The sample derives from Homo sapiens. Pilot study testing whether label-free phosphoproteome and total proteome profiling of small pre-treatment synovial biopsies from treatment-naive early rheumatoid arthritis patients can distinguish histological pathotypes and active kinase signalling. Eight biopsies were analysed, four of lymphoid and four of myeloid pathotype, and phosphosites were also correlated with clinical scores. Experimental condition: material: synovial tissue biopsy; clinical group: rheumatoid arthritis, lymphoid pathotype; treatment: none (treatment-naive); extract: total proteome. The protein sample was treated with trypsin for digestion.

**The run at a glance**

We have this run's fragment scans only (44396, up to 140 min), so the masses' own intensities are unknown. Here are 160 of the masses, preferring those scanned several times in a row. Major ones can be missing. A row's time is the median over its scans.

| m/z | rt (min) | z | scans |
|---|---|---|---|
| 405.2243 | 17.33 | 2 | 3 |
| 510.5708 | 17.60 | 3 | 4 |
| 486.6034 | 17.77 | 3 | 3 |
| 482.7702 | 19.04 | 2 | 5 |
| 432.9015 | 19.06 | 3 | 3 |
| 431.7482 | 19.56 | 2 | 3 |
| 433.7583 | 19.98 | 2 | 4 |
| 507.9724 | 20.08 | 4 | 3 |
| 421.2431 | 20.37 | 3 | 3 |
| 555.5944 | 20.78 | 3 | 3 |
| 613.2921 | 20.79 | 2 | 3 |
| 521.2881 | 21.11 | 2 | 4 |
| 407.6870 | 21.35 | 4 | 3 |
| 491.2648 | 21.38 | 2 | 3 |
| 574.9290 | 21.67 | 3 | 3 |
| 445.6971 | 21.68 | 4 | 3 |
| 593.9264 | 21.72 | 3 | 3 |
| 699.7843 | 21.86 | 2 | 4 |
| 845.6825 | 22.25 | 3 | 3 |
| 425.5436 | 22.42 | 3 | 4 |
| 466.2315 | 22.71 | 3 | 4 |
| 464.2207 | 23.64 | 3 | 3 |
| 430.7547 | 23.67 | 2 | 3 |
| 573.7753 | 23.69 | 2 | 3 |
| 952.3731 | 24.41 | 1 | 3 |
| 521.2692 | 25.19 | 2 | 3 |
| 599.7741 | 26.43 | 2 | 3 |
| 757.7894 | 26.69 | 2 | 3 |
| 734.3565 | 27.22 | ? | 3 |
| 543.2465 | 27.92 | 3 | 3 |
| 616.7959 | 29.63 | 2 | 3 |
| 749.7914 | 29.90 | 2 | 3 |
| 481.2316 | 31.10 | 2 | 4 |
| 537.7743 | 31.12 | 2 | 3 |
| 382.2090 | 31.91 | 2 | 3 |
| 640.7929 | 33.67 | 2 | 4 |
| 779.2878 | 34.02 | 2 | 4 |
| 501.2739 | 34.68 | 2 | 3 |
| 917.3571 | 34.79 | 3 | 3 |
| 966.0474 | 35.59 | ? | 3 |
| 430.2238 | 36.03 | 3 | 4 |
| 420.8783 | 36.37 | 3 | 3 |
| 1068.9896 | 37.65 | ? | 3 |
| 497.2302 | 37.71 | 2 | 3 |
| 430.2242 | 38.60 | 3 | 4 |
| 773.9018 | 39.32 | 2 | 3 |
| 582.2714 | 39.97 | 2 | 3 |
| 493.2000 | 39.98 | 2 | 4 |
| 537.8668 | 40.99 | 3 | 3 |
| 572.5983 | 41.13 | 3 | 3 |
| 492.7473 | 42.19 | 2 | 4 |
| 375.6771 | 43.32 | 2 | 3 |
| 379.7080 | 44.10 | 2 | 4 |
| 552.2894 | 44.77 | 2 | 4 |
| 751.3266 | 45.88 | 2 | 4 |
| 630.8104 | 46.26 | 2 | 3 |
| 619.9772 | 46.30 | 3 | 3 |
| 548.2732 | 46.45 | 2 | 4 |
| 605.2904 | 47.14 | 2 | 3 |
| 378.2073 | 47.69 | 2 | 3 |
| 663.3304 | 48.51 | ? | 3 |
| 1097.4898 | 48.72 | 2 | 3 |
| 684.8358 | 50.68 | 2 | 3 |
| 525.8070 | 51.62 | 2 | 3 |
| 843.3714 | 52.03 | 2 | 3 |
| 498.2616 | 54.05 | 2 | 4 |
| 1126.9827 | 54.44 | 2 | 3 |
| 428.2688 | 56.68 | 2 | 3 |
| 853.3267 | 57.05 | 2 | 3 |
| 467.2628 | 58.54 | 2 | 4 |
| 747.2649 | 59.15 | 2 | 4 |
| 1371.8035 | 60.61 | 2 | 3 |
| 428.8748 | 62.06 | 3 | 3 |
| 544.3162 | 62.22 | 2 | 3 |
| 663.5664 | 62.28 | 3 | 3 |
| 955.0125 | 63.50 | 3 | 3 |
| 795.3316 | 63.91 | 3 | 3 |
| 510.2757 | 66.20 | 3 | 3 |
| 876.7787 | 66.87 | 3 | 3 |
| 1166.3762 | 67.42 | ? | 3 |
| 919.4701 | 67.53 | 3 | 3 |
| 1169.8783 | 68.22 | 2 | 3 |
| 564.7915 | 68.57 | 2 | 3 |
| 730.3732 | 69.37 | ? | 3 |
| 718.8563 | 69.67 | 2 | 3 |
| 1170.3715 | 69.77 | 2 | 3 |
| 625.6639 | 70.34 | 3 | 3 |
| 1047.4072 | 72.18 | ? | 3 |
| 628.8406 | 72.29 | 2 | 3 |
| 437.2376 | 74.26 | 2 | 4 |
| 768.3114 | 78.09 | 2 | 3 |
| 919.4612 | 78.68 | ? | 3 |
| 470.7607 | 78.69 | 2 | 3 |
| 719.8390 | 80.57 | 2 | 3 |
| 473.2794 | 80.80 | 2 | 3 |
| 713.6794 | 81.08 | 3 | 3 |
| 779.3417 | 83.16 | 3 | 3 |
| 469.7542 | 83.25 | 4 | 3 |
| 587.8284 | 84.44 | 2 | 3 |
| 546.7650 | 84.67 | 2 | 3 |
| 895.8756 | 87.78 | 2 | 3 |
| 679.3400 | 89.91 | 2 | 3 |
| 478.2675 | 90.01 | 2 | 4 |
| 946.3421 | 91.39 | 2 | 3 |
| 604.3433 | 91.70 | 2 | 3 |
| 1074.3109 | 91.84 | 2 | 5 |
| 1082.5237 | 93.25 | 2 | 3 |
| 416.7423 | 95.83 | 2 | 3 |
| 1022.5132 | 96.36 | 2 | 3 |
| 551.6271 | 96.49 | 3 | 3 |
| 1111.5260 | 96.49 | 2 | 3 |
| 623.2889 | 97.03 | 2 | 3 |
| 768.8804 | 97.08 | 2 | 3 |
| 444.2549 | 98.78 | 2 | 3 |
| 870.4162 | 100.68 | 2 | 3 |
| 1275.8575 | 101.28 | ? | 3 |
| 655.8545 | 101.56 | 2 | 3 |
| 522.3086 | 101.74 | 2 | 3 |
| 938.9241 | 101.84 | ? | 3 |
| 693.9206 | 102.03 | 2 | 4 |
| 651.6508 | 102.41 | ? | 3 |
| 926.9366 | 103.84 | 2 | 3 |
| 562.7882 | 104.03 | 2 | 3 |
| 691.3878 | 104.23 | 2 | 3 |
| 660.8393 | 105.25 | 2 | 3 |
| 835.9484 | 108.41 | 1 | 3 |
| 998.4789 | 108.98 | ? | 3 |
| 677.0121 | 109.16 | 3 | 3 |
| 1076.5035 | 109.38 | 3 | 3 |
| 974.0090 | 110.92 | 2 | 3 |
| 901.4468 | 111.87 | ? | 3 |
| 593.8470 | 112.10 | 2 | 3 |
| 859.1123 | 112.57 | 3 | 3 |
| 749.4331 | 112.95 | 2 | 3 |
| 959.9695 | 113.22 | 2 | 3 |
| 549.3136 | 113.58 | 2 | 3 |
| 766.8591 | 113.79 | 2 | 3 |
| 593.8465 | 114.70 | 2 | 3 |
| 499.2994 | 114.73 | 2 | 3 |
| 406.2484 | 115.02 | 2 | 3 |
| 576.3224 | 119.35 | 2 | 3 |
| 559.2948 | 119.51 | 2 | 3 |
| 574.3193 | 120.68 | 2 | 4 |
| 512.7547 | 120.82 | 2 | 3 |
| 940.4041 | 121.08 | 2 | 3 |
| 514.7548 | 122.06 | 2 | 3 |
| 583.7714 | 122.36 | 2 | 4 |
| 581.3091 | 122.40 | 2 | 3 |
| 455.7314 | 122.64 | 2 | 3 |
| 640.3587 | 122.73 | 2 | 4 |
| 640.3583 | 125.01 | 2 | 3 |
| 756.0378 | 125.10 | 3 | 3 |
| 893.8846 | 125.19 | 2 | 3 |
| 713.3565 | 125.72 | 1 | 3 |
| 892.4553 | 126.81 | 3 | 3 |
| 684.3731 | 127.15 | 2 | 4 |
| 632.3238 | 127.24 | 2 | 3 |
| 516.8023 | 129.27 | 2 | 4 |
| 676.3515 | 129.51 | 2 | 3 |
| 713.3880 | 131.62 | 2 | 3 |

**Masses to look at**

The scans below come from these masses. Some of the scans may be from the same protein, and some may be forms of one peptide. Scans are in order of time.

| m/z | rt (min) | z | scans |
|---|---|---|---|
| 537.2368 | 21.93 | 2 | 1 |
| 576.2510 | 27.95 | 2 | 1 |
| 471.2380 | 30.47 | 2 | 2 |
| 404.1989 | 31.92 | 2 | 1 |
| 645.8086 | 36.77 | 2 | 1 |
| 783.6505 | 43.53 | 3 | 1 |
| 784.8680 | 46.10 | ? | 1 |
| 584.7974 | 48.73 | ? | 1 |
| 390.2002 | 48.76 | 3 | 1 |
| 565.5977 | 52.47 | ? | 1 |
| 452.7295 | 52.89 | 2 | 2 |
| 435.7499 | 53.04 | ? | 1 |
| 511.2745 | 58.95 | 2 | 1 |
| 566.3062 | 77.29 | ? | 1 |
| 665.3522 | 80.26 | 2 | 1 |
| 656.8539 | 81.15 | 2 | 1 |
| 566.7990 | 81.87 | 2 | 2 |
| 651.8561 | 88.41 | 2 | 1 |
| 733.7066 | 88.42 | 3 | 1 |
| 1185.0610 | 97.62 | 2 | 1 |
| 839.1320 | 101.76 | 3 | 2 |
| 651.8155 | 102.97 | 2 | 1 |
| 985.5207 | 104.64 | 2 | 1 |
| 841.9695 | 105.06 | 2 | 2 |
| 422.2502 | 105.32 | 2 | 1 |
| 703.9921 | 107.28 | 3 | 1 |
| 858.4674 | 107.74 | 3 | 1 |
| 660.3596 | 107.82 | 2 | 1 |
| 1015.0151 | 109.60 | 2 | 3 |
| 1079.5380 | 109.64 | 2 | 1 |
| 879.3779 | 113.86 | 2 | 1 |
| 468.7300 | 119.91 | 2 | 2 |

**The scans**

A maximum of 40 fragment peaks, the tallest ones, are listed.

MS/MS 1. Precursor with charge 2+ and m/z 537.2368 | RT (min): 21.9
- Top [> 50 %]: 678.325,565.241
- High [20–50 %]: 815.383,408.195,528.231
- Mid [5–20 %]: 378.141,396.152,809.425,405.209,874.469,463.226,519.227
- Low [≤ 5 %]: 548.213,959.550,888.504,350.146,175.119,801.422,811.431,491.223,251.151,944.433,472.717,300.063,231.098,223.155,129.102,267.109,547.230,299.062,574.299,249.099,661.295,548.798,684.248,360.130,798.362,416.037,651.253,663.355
Call: EEHLC[Carbamidomethyl]TQ[Deamidated]R (98%)
Matched peaks:
  175.119 y1
  223.155 HL-CO internal
  231.098 a2
  249.099 EH-H2O internal
  251.151 HL internal
  267.109 EH internal
  378.141 b3-H2O
  396.152 b3
  405.209 y3
  408.195 y6(2+)
  472.717 y7(2+)
  491.223 b4-H2O
  528.231 prec-H2O(2+)
  547.230 y4-H2O
  548.213 y4-NH3
  565.241 y4
  651.253 b5-H2O
  661.295 y5-NH3
  678.325 y5
  798.362 y6-NH3
  815.383 y6
  944.433 y7

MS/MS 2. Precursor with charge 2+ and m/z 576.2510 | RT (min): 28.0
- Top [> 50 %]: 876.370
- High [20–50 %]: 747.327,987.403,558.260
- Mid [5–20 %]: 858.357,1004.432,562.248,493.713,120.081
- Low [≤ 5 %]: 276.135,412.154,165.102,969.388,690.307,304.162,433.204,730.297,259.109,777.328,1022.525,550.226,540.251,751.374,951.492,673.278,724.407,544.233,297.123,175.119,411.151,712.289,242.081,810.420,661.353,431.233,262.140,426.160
Call: FQEGQEEER (99%)
Matched peaks:
  120.081 Imm-F
  175.119 y1
  259.109 b2-NH3
  276.135 b2
  304.162 y2
  433.204 y3
  493.713 y8-H2O(2+)
  544.233 y4-H2O
  562.248 y4
  673.278 y5-NH3
  690.307 y5
  730.297 y6-NH3
  747.327 y6
  858.357 y7-H2O
  876.370 y7
  987.403 y8-NH3
  1004.432 y8

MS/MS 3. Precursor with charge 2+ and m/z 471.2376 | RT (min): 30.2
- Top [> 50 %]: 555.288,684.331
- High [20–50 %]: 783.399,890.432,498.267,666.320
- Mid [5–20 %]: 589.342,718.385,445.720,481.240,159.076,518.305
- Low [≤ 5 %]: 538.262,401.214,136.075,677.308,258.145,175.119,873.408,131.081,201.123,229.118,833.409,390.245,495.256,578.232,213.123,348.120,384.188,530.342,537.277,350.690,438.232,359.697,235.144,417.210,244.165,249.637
Call: SAVEGPPER (99%)
Matched peaks:
  131.081 a2
  159.076 b2
  175.119 y1
  201.123 VE-CO internal
  229.118 VE internal
  249.637 y4(2+)
  258.145 b3
  384.188 y3-NH3
  401.214 y3
  481.240 y4-NH3
  498.267 y4
  537.277 y5-H2O
  538.262 y5-NH3
  555.288 y5
  666.320 y6-H2O
  684.331 y6
  783.399 y7

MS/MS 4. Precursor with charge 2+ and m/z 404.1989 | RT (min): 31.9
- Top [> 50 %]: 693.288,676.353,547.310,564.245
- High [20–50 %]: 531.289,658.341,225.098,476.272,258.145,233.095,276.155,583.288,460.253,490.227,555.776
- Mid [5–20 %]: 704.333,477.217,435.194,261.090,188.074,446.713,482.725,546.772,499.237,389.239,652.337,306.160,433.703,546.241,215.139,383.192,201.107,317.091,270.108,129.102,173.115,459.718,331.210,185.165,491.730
Call: MQ[Deamidated]ASIEK (99%)
Matched peaks:
  129.102 y1-H2O
  233.095 a2
  258.145 y2-H2O
  261.090 b2
  276.155 y2
  389.239 y3
  476.272 y4
  547.310 y5
  658.341 y6-H2O
  676.353 y6

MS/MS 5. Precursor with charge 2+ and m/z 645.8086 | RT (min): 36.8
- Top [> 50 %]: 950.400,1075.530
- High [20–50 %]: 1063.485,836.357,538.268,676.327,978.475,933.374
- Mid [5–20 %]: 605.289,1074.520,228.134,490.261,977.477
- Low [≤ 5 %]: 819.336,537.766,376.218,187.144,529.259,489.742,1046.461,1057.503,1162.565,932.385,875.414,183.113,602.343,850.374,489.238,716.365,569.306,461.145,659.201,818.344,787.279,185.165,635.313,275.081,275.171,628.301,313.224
Call: GAVINC[Carbamidomethyl]ADNTGAK (99%)
Matched peaks:
  228.134 b3
  275.081 NC[Carbamidomethyl] internal
  275.171 y3
  376.218 y4
  461.145 NC[Carbamidomethyl]AD internal
  490.261 y5
  605.289 y6
  676.327 y7
  818.344 y8-H2O
  819.336 y8-NH3
  836.357 y8
  932.385 y9-H2O
  933.374 y9-NH3
  950.400 y9
  1046.461 y10-NH3
  1063.485 y10

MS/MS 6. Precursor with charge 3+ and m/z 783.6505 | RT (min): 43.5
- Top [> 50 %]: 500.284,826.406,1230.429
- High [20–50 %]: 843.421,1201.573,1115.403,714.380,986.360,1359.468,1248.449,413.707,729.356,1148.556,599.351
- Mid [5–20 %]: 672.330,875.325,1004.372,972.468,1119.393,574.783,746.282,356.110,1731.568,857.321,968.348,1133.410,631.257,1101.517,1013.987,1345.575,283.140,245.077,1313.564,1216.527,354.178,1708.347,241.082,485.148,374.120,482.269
Call: EEDEEDKEEDEEEDVPGQAK (98%)
Matched peaks:
  241.082 b2-H2O
  245.077 ED internal
  283.140 PGQ internal
  354.178 PGQA internal
  356.110 b3-H2O
  374.120 b3
  413.707 y8-NH3(2+)
  485.148 b4-H2O
  500.284 y5
  599.351 y6
  714.380 y7
  826.406 y8-NH3
  843.421 y8
  857.321 b7-H2O
  875.325 b7
  972.468 y9
  986.360 b8-H2O
  1004.372 b8
  1101.517 y10
  1115.403 b9-H2O
  1133.410 b9
  1216.527 y11
  1230.429 b10-H2O
  1248.449 b10
  1345.575 y12
  1359.468 b11-H2O

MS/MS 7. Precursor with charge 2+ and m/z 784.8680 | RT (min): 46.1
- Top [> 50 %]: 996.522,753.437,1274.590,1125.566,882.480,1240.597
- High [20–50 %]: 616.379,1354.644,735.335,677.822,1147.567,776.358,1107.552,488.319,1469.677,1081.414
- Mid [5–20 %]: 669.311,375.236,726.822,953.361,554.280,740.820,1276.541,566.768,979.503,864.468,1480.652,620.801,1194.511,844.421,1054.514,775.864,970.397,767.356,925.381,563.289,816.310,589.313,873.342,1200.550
Call: VDNDENEHQLSLR (99%)
Matched peaks:
  375.236 y3
  488.319 y4
  554.280 y9-H2O(2+)
  563.289 y9(2+)
  616.379 y5
  620.801 y10(2+)
  669.311 y11-NH3(2+)
  677.822 y11(2+)
  726.822 y12-NH3(2+)
  735.335 y12(2+)
  753.437 y6
  775.864 prec-H2O(2+)
  776.358 prec-NH3(2+)
  816.310 b7
  864.468 y7-H2O
  882.480 y7
  953.361 b8
  979.503 y8-NH3
  996.522 y8
  1081.414 b9
  1107.552 y9-H2O
  1125.566 y9
  1194.511 b10
  1240.597 y10
  1354.644 y11

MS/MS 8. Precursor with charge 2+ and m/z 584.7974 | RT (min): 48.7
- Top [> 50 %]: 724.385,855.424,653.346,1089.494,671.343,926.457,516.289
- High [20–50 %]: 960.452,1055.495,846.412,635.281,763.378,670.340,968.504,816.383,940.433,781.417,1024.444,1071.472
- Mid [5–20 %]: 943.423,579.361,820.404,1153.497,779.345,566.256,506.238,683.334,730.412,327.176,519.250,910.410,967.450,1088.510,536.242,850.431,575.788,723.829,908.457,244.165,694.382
Call: EALMAHGLGNR (99%)
Matched peaks:
  327.176 y6(2+)
  516.289 y5
  575.788 prec-H2O(2+)
  653.346 y6
  724.385 y7
  855.424 y8
  968.504 y9

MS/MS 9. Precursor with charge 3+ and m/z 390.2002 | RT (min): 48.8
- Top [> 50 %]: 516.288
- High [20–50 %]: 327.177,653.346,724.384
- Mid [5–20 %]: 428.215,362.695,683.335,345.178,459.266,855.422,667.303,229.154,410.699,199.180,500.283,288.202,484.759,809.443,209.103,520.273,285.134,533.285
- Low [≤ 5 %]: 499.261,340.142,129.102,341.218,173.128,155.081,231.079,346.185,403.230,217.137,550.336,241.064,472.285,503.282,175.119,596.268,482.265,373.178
Same neutral mass as scan 8, in a different charge state and at about the same time. Shared peaks include scan 8's y5, y6, y6(2+), y7 and y8.
Call: EALMAHGLGNR (99%)
Matched peaks:
  175.119 y1
  209.103 AH internal
  327.177 y6(2+)
  340.142 MAH internal
  346.185 y3
  362.695 y7(2+)
  428.215 y8(2+)
  459.266 y4
  484.759 y9(2+)
  499.261 y5-NH3
  516.288 y5
  520.273 y10(2+)
  653.346 y6
  724.384 y7
  855.422 y8

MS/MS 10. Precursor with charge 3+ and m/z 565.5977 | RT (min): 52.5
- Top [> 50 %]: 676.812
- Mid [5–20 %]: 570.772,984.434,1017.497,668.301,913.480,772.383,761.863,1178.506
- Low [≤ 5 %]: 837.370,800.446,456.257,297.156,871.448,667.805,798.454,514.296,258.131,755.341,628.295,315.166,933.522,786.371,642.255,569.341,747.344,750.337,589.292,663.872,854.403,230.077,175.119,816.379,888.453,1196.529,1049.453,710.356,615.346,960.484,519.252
Call: GDGIPDRFSGSSSGAER (99%)
Matched peaks:
  175.119 y1
  230.077 b3
  519.252 y5
  570.772 y11(2+)
  667.805 y13-H2O(2+)
  668.301 y13-NH3(2+)
  676.812 y13(2+)
  750.337 y8
  761.863 y15(2+)
  837.370 y9
  984.434 y10

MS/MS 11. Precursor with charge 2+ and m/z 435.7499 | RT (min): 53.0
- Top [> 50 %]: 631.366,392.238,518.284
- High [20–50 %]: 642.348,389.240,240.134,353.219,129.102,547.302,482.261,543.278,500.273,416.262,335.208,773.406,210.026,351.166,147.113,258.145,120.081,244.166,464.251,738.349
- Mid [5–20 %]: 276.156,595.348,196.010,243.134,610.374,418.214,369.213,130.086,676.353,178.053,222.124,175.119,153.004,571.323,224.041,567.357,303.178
Call: [Gln->pyro-Glu]-QKLELEK (99%)
Matched peaks:
  129.102 y1-H2O
  130.086 y1-NH3
  147.113 y1
  222.124 b2-H2O
  240.134 b2
  243.134 LE internal
  258.145 y2-H2O
  276.156 y2
  335.208 b3-H2O
  353.219 b3
  389.240 y3
  464.251 b4-H2O
  482.261 b4
  500.273 y4-H2O
  518.284 y4
  595.348 b5
  631.366 y5

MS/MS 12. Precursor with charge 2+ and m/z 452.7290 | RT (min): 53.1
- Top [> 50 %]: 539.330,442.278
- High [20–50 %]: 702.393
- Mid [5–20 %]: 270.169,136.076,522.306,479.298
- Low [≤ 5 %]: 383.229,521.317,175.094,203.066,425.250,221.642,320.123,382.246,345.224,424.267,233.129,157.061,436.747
Call: SDYPPLGR (99%)
Matched peaks:
  136.076 Imm-Y
  203.066 b2
  221.642 y4(2+)
  270.169 y5(2+)
  345.224 y3
  424.267 y4-H2O
  425.250 y4-NH3
  442.278 y4
  522.306 y5-NH3
  539.330 y5
  702.393 y6

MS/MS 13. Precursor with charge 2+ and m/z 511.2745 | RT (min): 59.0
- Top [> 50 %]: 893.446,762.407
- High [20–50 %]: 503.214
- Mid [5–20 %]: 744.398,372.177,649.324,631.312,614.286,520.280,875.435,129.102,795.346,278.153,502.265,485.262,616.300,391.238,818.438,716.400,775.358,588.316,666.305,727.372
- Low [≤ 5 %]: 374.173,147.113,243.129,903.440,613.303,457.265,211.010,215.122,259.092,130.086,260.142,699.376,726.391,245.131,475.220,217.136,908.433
Call: KMLEEIMK (99%)
Matched peaks:
  129.102 y1-H2O
  130.086 y1-NH3
  147.113 y1
  217.136 ML-CO internal
  245.131 ML internal
  259.092 EE internal
  260.142 b2
  278.153 y2
  372.177 LEE internal
  374.173 MLE internal
  391.238 y3
  485.262 LEEI internal
  502.265 b4
  503.214 MLEE internal
  520.280 y4
  613.303 b5-H2O
  614.286 b5-NH3
  631.312 b5
  649.324 y5
  716.400 a6
  726.391 b6-H2O
  727.372 b6-NH3
  744.398 b6
  762.407 y6
  875.435 b7
  893.446 y7

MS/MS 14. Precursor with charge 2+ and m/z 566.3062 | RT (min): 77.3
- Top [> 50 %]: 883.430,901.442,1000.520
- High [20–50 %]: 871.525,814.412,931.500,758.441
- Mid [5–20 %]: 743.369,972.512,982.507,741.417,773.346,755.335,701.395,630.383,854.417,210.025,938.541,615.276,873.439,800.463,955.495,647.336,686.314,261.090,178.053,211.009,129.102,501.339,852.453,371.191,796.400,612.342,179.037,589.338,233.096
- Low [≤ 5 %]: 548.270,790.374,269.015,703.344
Call: MELQEIQLK (50%); alternatively MEIQEIQLK (50%)
Mass alone cannot separate the I and L versions.
Matched peaks, assuming the first:
  129.102 y1-H2O
  233.096 a2
  261.090 b2
  501.339 y4
  630.383 y5
  741.417 y6-NH3
  758.441 y6
  871.525 y7

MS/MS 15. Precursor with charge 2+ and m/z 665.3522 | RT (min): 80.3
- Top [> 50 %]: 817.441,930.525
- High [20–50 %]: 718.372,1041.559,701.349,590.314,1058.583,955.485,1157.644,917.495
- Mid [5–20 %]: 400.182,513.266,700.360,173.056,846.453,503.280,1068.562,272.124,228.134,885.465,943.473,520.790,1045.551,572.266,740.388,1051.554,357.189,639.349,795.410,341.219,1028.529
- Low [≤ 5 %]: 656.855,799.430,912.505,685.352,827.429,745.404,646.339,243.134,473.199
Call: AEAQIAAK[Carboxymethyl]NLDK (35%); alternatively another sequence or form (65%)
Matched peaks:
  228.134 NL internal
  272.124 b3
  400.182 b4
  513.266 b5
  520.790 y9-H2O(2+)
  799.430 y7-H2O
  817.441 y7
  930.525 y8
  955.485 b9
  1041.559 y9-NH3
  1058.583 y9
  1068.562 b10

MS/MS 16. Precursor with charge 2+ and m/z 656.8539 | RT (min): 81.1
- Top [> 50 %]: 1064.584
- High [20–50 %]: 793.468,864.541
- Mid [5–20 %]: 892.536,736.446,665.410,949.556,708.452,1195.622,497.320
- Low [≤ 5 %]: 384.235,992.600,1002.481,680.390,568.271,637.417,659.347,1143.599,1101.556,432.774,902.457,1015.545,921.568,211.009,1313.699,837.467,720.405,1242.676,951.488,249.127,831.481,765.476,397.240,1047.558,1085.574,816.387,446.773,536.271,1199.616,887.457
Call: LNRLPAAGVGDMV (99%)
Matched peaks:
  249.127 y2
  384.235 b3
  397.240 b8(2+)
  446.773 b9(2+)
  497.320 b4
  637.417 a6
  665.410 b6
  708.452 a7
  736.446 b7
  765.476 a8
  793.468 b8
  816.387 y9
  864.541 a9
  892.536 b9
  921.568 a10
  949.556 b10
  1047.558 b11-NH3
  1064.584 b11
  1085.574 y11
  1195.622 b12
  1199.616 y12

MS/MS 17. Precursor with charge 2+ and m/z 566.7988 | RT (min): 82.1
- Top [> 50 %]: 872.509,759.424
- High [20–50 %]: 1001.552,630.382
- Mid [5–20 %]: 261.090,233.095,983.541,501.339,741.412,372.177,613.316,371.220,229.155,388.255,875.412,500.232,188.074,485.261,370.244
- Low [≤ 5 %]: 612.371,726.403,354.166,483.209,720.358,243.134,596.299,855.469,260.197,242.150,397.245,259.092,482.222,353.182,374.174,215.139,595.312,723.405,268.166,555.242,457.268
Call: MELQ[Deamidated]EIQLK (85%); alternatively MEIQ[Deamidated]EIQLK (15%)
Mass alone cannot separate the I and L versions.
Matched peaks, assuming the first:
  215.139 EL-CO internal
  233.095 a2
  242.150 IQ internal
  243.134 EL internal
  259.092 Q[Deamidated]E internal
  260.197 y2
  261.090 b2
  354.166 ELQ[Deamidated]-H2O internal
  370.244 y3-H2O
  372.177 ELQ[Deamidated] internal
  374.174 b3
  388.255 y3
  485.261 LQ[Deamidated]EI internal
  500.232 Q[Deamidated]EIQ internal
  501.339 y4
  612.371 y5-H2O
  630.382 y5
  741.412 y6-H2O
  759.424 y6
  872.509 y7
  983.541 y8-H2O
  1001.552 y8

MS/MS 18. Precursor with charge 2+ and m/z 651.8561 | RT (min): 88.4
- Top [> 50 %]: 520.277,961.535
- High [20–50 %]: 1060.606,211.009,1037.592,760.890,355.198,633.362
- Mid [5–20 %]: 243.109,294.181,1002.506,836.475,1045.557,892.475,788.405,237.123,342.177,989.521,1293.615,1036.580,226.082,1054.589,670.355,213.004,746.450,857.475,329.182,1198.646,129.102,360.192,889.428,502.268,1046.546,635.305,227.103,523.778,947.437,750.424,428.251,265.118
Call: NQVSQLLPEKF (99%)
Matched peaks:
  226.082 b2-NH3
  227.103 PE internal
  243.109 b2
  294.181 y2
  329.182 SQL internal
  342.177 b3
  355.198 PEK internal
  428.251 VSQL internal
  502.268 y4-H2O
  520.277 y4
  633.362 y5
  670.355 b6
  746.450 y6
  857.475 y7-NH3
  961.535 y8
  1060.606 y9

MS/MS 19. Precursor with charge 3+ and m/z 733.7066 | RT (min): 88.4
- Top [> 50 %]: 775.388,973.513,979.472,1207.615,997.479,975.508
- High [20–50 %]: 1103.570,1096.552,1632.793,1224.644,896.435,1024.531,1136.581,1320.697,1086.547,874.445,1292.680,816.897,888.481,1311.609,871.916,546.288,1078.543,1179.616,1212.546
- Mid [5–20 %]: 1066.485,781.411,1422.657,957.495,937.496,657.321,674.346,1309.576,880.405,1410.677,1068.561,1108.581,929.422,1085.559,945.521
Call: VPVAVQ[Deamidated]GEDTVQSLTQGDGVAK (80%); alternatively another sequence or form (20%)
Matched peaks:
  546.288 y6
  657.321 y7-NH3
  674.346 y7
  775.388 y8
  781.411 b8
  888.481 y9
  896.435 b9
  957.495 y10-H2O
  975.508 y10
  979.472 b10-H2O
  997.479 b10
  1068.561 a11
  1078.543 b11-H2O
  1085.559 y11-H2O
  1086.547 y11-NH3
  1096.552 b11
  1103.570 y11

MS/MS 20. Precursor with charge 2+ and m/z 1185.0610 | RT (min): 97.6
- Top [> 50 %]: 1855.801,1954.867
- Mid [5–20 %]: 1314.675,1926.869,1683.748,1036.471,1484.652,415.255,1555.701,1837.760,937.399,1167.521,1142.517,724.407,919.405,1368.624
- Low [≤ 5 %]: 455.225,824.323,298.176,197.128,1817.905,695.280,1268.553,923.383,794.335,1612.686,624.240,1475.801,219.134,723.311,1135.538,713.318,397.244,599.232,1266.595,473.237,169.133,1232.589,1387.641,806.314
Call: LESEETMVLEAHDAQGDVPVTV (90%)
Matched peaks:
  169.133 VP-CO internal
  197.128 VP internal
  219.134 y2
  298.176 PVT internal
  397.244 y4-H2O
  415.255 y4
  919.405 b8
  1232.589 b11
  1484.652 b13
  1555.701 b14
  1683.748 b15
  1837.760 b17-H2O
  1855.801 b17
  1926.869 a18
  1954.867 b18

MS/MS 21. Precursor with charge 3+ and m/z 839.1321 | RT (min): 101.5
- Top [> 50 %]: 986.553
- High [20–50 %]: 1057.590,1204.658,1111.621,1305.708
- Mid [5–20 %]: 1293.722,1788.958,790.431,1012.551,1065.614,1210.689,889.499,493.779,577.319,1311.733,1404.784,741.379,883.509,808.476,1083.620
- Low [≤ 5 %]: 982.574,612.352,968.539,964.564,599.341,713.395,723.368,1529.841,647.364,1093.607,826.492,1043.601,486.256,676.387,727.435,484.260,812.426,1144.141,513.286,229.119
Call: VETGVLKPGMVVTFAPVNVTTEVK (99%)
Matched peaks:
  229.119 b2
  484.260 PGMVV internal
  486.256 b5
  493.779 y9(2+)
  577.319 y5
  599.341 b6
  647.364 b13-H2O(2+)
  676.387 y6
  727.435 b7
  790.431 y7
  889.499 y8
  968.539 y9-H2O
  986.553 y9
  1012.551 b10
  1057.590 y10
  1083.620 a11
  1093.607 y21(2+)
  1111.621 b11
  1144.141 y22(2+)
  1204.658 y11
  1210.689 b12
  1293.722 b13-H2O
  1305.708 y12
  1311.733 b13
  1404.784 y13
  1529.841 b15
  1788.958 y17

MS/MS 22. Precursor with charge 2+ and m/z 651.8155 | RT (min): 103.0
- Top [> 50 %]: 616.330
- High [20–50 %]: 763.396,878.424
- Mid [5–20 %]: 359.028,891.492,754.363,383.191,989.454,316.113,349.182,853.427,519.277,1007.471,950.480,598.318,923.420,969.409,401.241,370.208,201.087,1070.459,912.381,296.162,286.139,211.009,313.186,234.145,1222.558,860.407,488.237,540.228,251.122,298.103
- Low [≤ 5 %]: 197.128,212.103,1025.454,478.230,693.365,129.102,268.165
Call: [Gln->pyro-Glu]-QIAEDFPGIDSK (99%)
Matched peaks:
  129.102 y1-H2O
  197.128 a2
  201.087 AE internal
  234.145 y2
  268.165 a3
  286.139 GID internal
  296.162 b3
  298.103 AED-H2O internal
  316.113 AED internal
  383.191 PGID internal
  519.277 y5
  540.228 b5
  598.318 y6-H2O
  616.330 y6
  763.396 y7
  860.407 y8-H2O
  878.424 y8
  989.454 y9-H2O
  1007.471 y9

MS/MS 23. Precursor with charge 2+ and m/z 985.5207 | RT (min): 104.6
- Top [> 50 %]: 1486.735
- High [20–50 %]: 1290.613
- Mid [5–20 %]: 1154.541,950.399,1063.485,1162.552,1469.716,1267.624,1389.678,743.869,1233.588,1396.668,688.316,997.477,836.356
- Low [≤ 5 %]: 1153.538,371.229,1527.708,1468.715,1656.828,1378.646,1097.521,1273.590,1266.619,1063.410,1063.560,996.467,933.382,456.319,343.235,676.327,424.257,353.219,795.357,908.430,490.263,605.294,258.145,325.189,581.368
Against scan 5, this peptide measures about 679.42 Da heavier. Shared peaks include that scan's y5, y6, y7, y8, y9 and y10.
Call: ISLGLPVGAVINC[Carbamidomethyl]ADNTGAK (99%)
Matched peaks:
  258.145 y3-NH3
  325.189 PVGA internal
  343.235 a4
  353.219 b4-H2O
  371.229 b4
  424.257 PVGAV internal
  490.263 y5
  581.368 b6
  605.294 y6
  676.327 y7
  743.869 y15(2+)
  836.356 y8
  933.382 y9-NH3
  950.399 y9
  1063.485 y10
  1162.552 y11
  1233.588 y12
  1273.590 y13-NH3
  1290.613 y13
  1389.678 y14
  1468.715 y15-H2O
  1469.716 y15-NH3
  1486.735 y15
  1656.828 y17

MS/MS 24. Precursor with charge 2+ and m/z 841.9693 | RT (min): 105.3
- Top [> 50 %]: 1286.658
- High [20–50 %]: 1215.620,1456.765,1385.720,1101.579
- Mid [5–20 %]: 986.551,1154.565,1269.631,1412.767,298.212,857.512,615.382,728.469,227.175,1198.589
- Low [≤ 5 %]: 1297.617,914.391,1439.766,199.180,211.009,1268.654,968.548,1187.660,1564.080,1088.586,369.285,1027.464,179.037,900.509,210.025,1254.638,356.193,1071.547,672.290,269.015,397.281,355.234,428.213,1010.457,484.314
Call: LLAVANDEELNQLLK (99%)
Matched peaks:
  199.180 a2
  227.175 b2
  298.212 b3
  355.234 QLL internal
  356.193 LNQ internal
  369.285 a4
  397.281 b4
  484.314 y4-NH3
  615.382 y5
  728.469 y6
  857.512 y7
  968.548 y8-H2O
  986.551 y8
  1101.579 y9
  1198.589 y10-NH3
  1215.620 y10
  1268.654 y11-H2O
  1269.631 y11-NH3
  1286.658 y11
  1385.720 y12
  1456.765 y13

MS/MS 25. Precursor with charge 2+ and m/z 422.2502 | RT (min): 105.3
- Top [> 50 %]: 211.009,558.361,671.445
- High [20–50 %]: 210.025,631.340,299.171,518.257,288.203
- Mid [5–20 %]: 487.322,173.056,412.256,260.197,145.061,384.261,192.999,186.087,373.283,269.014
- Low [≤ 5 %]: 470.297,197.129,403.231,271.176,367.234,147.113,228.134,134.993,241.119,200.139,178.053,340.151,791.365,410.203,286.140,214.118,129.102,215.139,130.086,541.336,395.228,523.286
Call: [Carbamyl]-ELANILK (90%)
Matched peaks:
  129.102 y1-H2O
  130.086 y1-NH3
  145.061 a1
  147.113 y1
  173.056 b1
  260.197 y2
  286.140 b2
  299.171 LAN internal
  373.283 y3
  412.256 LANI internal
  470.297 y4-NH3
  487.322 y4
  541.336 y5-NH3
  558.361 y5
  671.445 y6

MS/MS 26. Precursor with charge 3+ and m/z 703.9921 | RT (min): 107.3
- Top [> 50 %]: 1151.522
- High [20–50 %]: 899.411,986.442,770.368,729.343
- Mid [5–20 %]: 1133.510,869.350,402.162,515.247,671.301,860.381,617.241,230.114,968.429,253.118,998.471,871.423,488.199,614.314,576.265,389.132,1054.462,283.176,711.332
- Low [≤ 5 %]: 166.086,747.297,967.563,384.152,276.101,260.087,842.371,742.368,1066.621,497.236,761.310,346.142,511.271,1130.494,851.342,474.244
Call: SGDAAIVDMVPGKPMC[Carbamidomethyl]VESF (99%)
Matched peaks:
  166.086 y1
  253.118 y2
  260.087 b3
  283.176 PGK internal
  346.142 VDM internal
  384.152 b5-H2O
  389.132 PMC[Carbamidomethyl] internal
  402.162 b5
  488.199 PMC[Carbamidomethyl]V internal
  497.236 b6-H2O
  511.271 PGKPM internal
  515.247 b6
  576.265 y10(2+)
  614.314 b7
  617.241 PMC[Carbamidomethyl]VE internal
  671.301 PGKPMC[Carbamidomethyl] internal
  711.332 b8-H2O
  729.343 b8
  842.371 b9-H2O
  851.342 y7-H2O
  860.381 b9
  869.350 y7
  1054.462 y9
  1133.510 y10-H2O
  1151.522 y10

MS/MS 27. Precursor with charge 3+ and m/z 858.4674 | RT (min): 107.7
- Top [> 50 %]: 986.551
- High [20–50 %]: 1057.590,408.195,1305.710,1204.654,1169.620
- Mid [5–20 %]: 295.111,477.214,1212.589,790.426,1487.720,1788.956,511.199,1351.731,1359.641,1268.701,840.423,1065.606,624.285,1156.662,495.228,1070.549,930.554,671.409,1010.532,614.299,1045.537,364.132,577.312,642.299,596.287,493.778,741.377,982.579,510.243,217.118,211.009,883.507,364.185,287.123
Call: no reliable match

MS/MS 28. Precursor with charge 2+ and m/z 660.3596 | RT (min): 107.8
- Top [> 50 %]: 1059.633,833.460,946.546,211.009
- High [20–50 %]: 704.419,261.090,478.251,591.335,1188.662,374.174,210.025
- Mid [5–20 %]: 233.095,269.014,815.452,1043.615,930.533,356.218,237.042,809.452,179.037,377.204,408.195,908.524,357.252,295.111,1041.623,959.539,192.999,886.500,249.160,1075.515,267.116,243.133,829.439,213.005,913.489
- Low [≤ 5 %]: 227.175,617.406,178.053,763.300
Call: MQ[Deamidated]LLEIITTEK (98%)
Matched peaks:
  227.175 LL internal
  233.095 a2
  243.133 Q[Deamidated]L internal
  261.090 b2
  356.218 Q[Deamidated]LL internal
  374.174 b3
  377.204 y3
  478.251 y4
  591.335 y5
  704.419 y6
  815.452 y7-H2O
  833.460 y7
  946.546 y8
  1041.623 y9-H2O
  1059.633 y9
  1188.662 y10

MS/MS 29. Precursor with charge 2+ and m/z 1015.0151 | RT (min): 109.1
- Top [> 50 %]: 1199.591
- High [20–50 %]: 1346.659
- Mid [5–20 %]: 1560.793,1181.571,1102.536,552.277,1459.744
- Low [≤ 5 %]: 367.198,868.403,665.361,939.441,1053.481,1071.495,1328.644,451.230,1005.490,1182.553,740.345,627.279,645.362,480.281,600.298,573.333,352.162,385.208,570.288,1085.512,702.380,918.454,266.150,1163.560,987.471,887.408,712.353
Call: [Carbamyl]-AAPSVTLFPPSSEELQANK (85%); alternatively another sequence or form (15%)
Matched peaks:
  352.162 b4-H2O
  385.208 PSVT internal
  451.230 b5-H2O
  552.277 b6-H2O
  570.288 b6
  573.333 y5
  600.298 y11(2+)
  645.362 PSVTLF internal
  665.361 b7-H2O
  702.380 y6
  918.454 y8
  987.471 y9-H2O
  1005.490 y9
  1085.512 y10-NH3
  1102.536 y10
  1181.571 y11-H2O
  1182.553 y11-NH3
  1199.591 y11
  1328.644 y12-H2O
  1346.659 y12
  1459.744 y13
  1560.793 y14

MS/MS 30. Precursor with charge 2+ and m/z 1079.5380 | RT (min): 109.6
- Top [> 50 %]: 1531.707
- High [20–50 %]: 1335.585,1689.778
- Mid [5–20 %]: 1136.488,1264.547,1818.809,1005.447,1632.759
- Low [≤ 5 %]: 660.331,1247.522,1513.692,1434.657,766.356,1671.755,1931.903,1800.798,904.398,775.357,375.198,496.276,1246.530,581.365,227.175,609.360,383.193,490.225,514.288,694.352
Call: ILLQ[Deamidated]GTPVAQMTEDAVDAER (99%)
Matched peaks:
  227.175 b2
  375.198 y3
  490.225 y4
  609.360 b6-H2O
  660.331 y6
  766.356 y14(2+)
  775.357 y7
  904.398 y8
  1005.447 y9
  1136.488 y10
  1246.530 y11-H2O
  1247.522 y11-NH3
  1264.547 y11
  1335.585 y12
  1434.657 y13
  1513.692 y14-H2O
  1531.707 y14
  1632.759 y15
  1671.755 y16-H2O
  1689.778 y16
  1800.798 y17-H2O
  1818.809 y17
  1931.903 y18

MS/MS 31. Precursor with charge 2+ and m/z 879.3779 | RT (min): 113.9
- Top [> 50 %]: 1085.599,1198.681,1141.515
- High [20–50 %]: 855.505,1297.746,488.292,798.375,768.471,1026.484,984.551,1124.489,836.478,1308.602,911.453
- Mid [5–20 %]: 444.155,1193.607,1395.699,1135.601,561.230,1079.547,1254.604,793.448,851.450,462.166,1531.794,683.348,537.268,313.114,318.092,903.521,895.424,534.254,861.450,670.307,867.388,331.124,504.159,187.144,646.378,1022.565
Call: DASDDLDDLN[Deamidated]FFNQK (50%); alternatively DASDDLDDLNFFNQ[Deamidated]K (30%); alternatively DASDDLDDLNFFN[Deamidated]QK (5%)
Positional isomers that this scan does not fully resolve.
Matched peaks, assuming the first:
  318.092 SDD internal
  504.159 b5
  683.348 y5
  798.375 y6
  911.453 y7
  1026.484 y8
  1124.489 y9-NH3
  1141.515 y9
  1254.604 y10

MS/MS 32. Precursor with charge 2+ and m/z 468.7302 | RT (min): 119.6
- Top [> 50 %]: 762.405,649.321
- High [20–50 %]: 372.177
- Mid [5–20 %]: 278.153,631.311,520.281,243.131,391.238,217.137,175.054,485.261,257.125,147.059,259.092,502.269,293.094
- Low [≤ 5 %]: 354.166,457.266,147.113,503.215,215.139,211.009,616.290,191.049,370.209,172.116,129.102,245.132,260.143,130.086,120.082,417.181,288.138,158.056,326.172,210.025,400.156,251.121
Relative to scan 13, the neutral mass is about 85.09 Da lighter. Recurring here: that scan's y1, y2, y3, y4, y5 and y6. Moved by the same mass: scan 13's b2 to 175.054 (b1 here), b4 to 417.181 (b3 here).
Call: [Carbamyl]-MLEEIMK (90%)
Matched peaks:
  129.102 y1-H2O
  130.086 y1-NH3
  147.059 a1
  147.113 y1
  175.054 b1
  217.137 IM-CO internal
  245.132 IM internal
  259.092 EE internal
  260.143 a2
  278.153 y2
  288.138 b2
  354.166 LEE-H2O internal
  372.177 LEE internal
  391.238 y3
  417.181 b3
  485.261 LEEI internal
  502.269 y4-H2O
  503.215 EEIM internal
  520.281 y4
  631.311 y5-H2O
  649.321 y5
  762.405 y6

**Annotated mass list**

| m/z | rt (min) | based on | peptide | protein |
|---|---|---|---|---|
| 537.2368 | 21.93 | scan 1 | EEHLC[Carbamidomethyl]TQ[Deamidated]R | TPM3 |
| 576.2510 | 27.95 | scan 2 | FQEGQEEER | F13A1 |
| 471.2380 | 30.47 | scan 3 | SAVEGPPER | Immunoglobulin alpha-2 heavy chain (P0DOX2) |
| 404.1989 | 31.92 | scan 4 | MQ[Deamidated]ASIEK | NPM1 |
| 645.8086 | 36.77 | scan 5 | GAVINC[Carbamidomethyl]ADNTGAK | RPL23 |
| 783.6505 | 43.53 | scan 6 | EEDEEDKEEDEEEDVPGQAK | CALR |
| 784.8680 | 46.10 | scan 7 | VDNDENEHQLSLR | NPM1 |
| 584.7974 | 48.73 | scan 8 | EALMAHGLGNR | ALAD |
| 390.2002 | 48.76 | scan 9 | EALMAHGLGNR | ALAD |
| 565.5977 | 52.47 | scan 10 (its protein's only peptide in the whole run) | GDGIPDRFSGSSSGAER | IGLV4-69 (rests on one peptide) |
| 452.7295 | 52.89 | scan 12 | SDYPPLGR | EEF1A1 (or a close relative) |
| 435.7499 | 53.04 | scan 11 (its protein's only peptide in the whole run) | [Gln->pyro-Glu]-QKLELEK | MSANTD4 (rests on one peptide) |
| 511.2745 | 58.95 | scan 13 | KMLEEIMK | FGG |
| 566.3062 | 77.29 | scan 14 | MELQEIQLK (I or L uncertain) | TPM3 (or a close relative) |
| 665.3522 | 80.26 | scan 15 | AEAQIAAK[Carboxymethyl]NLDK (only a guess) | GOT2, if the peptide is right |
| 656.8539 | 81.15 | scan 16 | LNRLPAAGVGDMV | RPL23 |
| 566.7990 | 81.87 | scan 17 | MELQ[Deamidated]EIQLK | TPM3 (or a close relative) |
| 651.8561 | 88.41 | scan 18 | NQVSQLLPEKF | SAMHD1 |
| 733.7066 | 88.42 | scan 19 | VPVAVQ[Deamidated]GEDTVQSLTQGDGVAK (uncertain) | C3, if the peptide is right |
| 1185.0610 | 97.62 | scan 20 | LESEETMVLEAHDAQGDVPVTV | C3 |
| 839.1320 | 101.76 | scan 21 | VETGVLKPGMVVTFAPVNVTTEVK | EEF1A1 (or a close relative) |
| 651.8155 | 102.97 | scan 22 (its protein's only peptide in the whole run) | [Gln->pyro-Glu]-QIAEDFPGIDSK | MMP3 (rests on one peptide) |
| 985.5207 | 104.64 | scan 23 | ISLGLPVGAVINC[Carbamidomethyl]ADNTGAK | RPL23 |
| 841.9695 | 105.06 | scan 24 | LLAVANDEELNQLLK | MACROH2A1 (or a close relative) |
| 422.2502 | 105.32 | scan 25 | [Carbamyl]-ELANILK | TGFBI (or a close relative) |
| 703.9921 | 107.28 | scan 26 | SGDAAIVDMVPGKPMC[Carbamidomethyl]VESF | EEF1A1 (or a close relative) |
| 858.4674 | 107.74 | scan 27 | unassigned | - |
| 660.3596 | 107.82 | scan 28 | MQ[Deamidated]LLEIITTEK | HADHA |
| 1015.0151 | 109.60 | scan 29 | [Carbamyl]-AAPSVTLFPPSSEELQANK | IGLC2 (or a close relative) |
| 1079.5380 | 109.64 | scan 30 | ILLQ[Deamidated]GTPVAQMTEDAVDAER | C3 |
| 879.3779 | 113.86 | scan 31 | DASDDLDDLN[Deamidated]FFNQK (site uncertain) | EIF2S2 |
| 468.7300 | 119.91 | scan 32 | [Carbamyl]-MLEEIMK | FGG |

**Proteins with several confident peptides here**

- Scans 1, 14 and 17: 2 peptides of Isoform 2 of Tropomyosin alpha-3 chain (TPM3, P06753-2). These scans cover residues 105-113 and 229-236 of its 248 residues. 1 of the peptides could also come from a close relative.
- Scans 4 and 7: 2 peptides of Nucleophosmin (NPM1, P06748). These scans cover residues 33-45 and 251-257 of its 294 residues.
- Scans 5, 16 and 23: 3 peptides of Large ribosomal subunit protein uL14 (RPL23, P62829). These scans cover residues 16-35 and 49-61 of its 140 residues.
- Scans 12, 21 and 26: 3 peptides of Elongation factor 1-alpha 1 (EEF1A1, P68104). These scans cover residues 267-290 and 396-423 of its 462 residues. Each could also come from a close relative.
- Scans 13 and 32: 2 peptides of Fibrinogen gamma chain (FGG, P02679). These scans cover residues 114-121 of its 453 residues.
- Scans 20 and 30: 2 peptides of Complement C3 (C3, P01024). These scans cover residues 36-57 and 980-999 of its 1663 residues. Scan 19 may belong here too.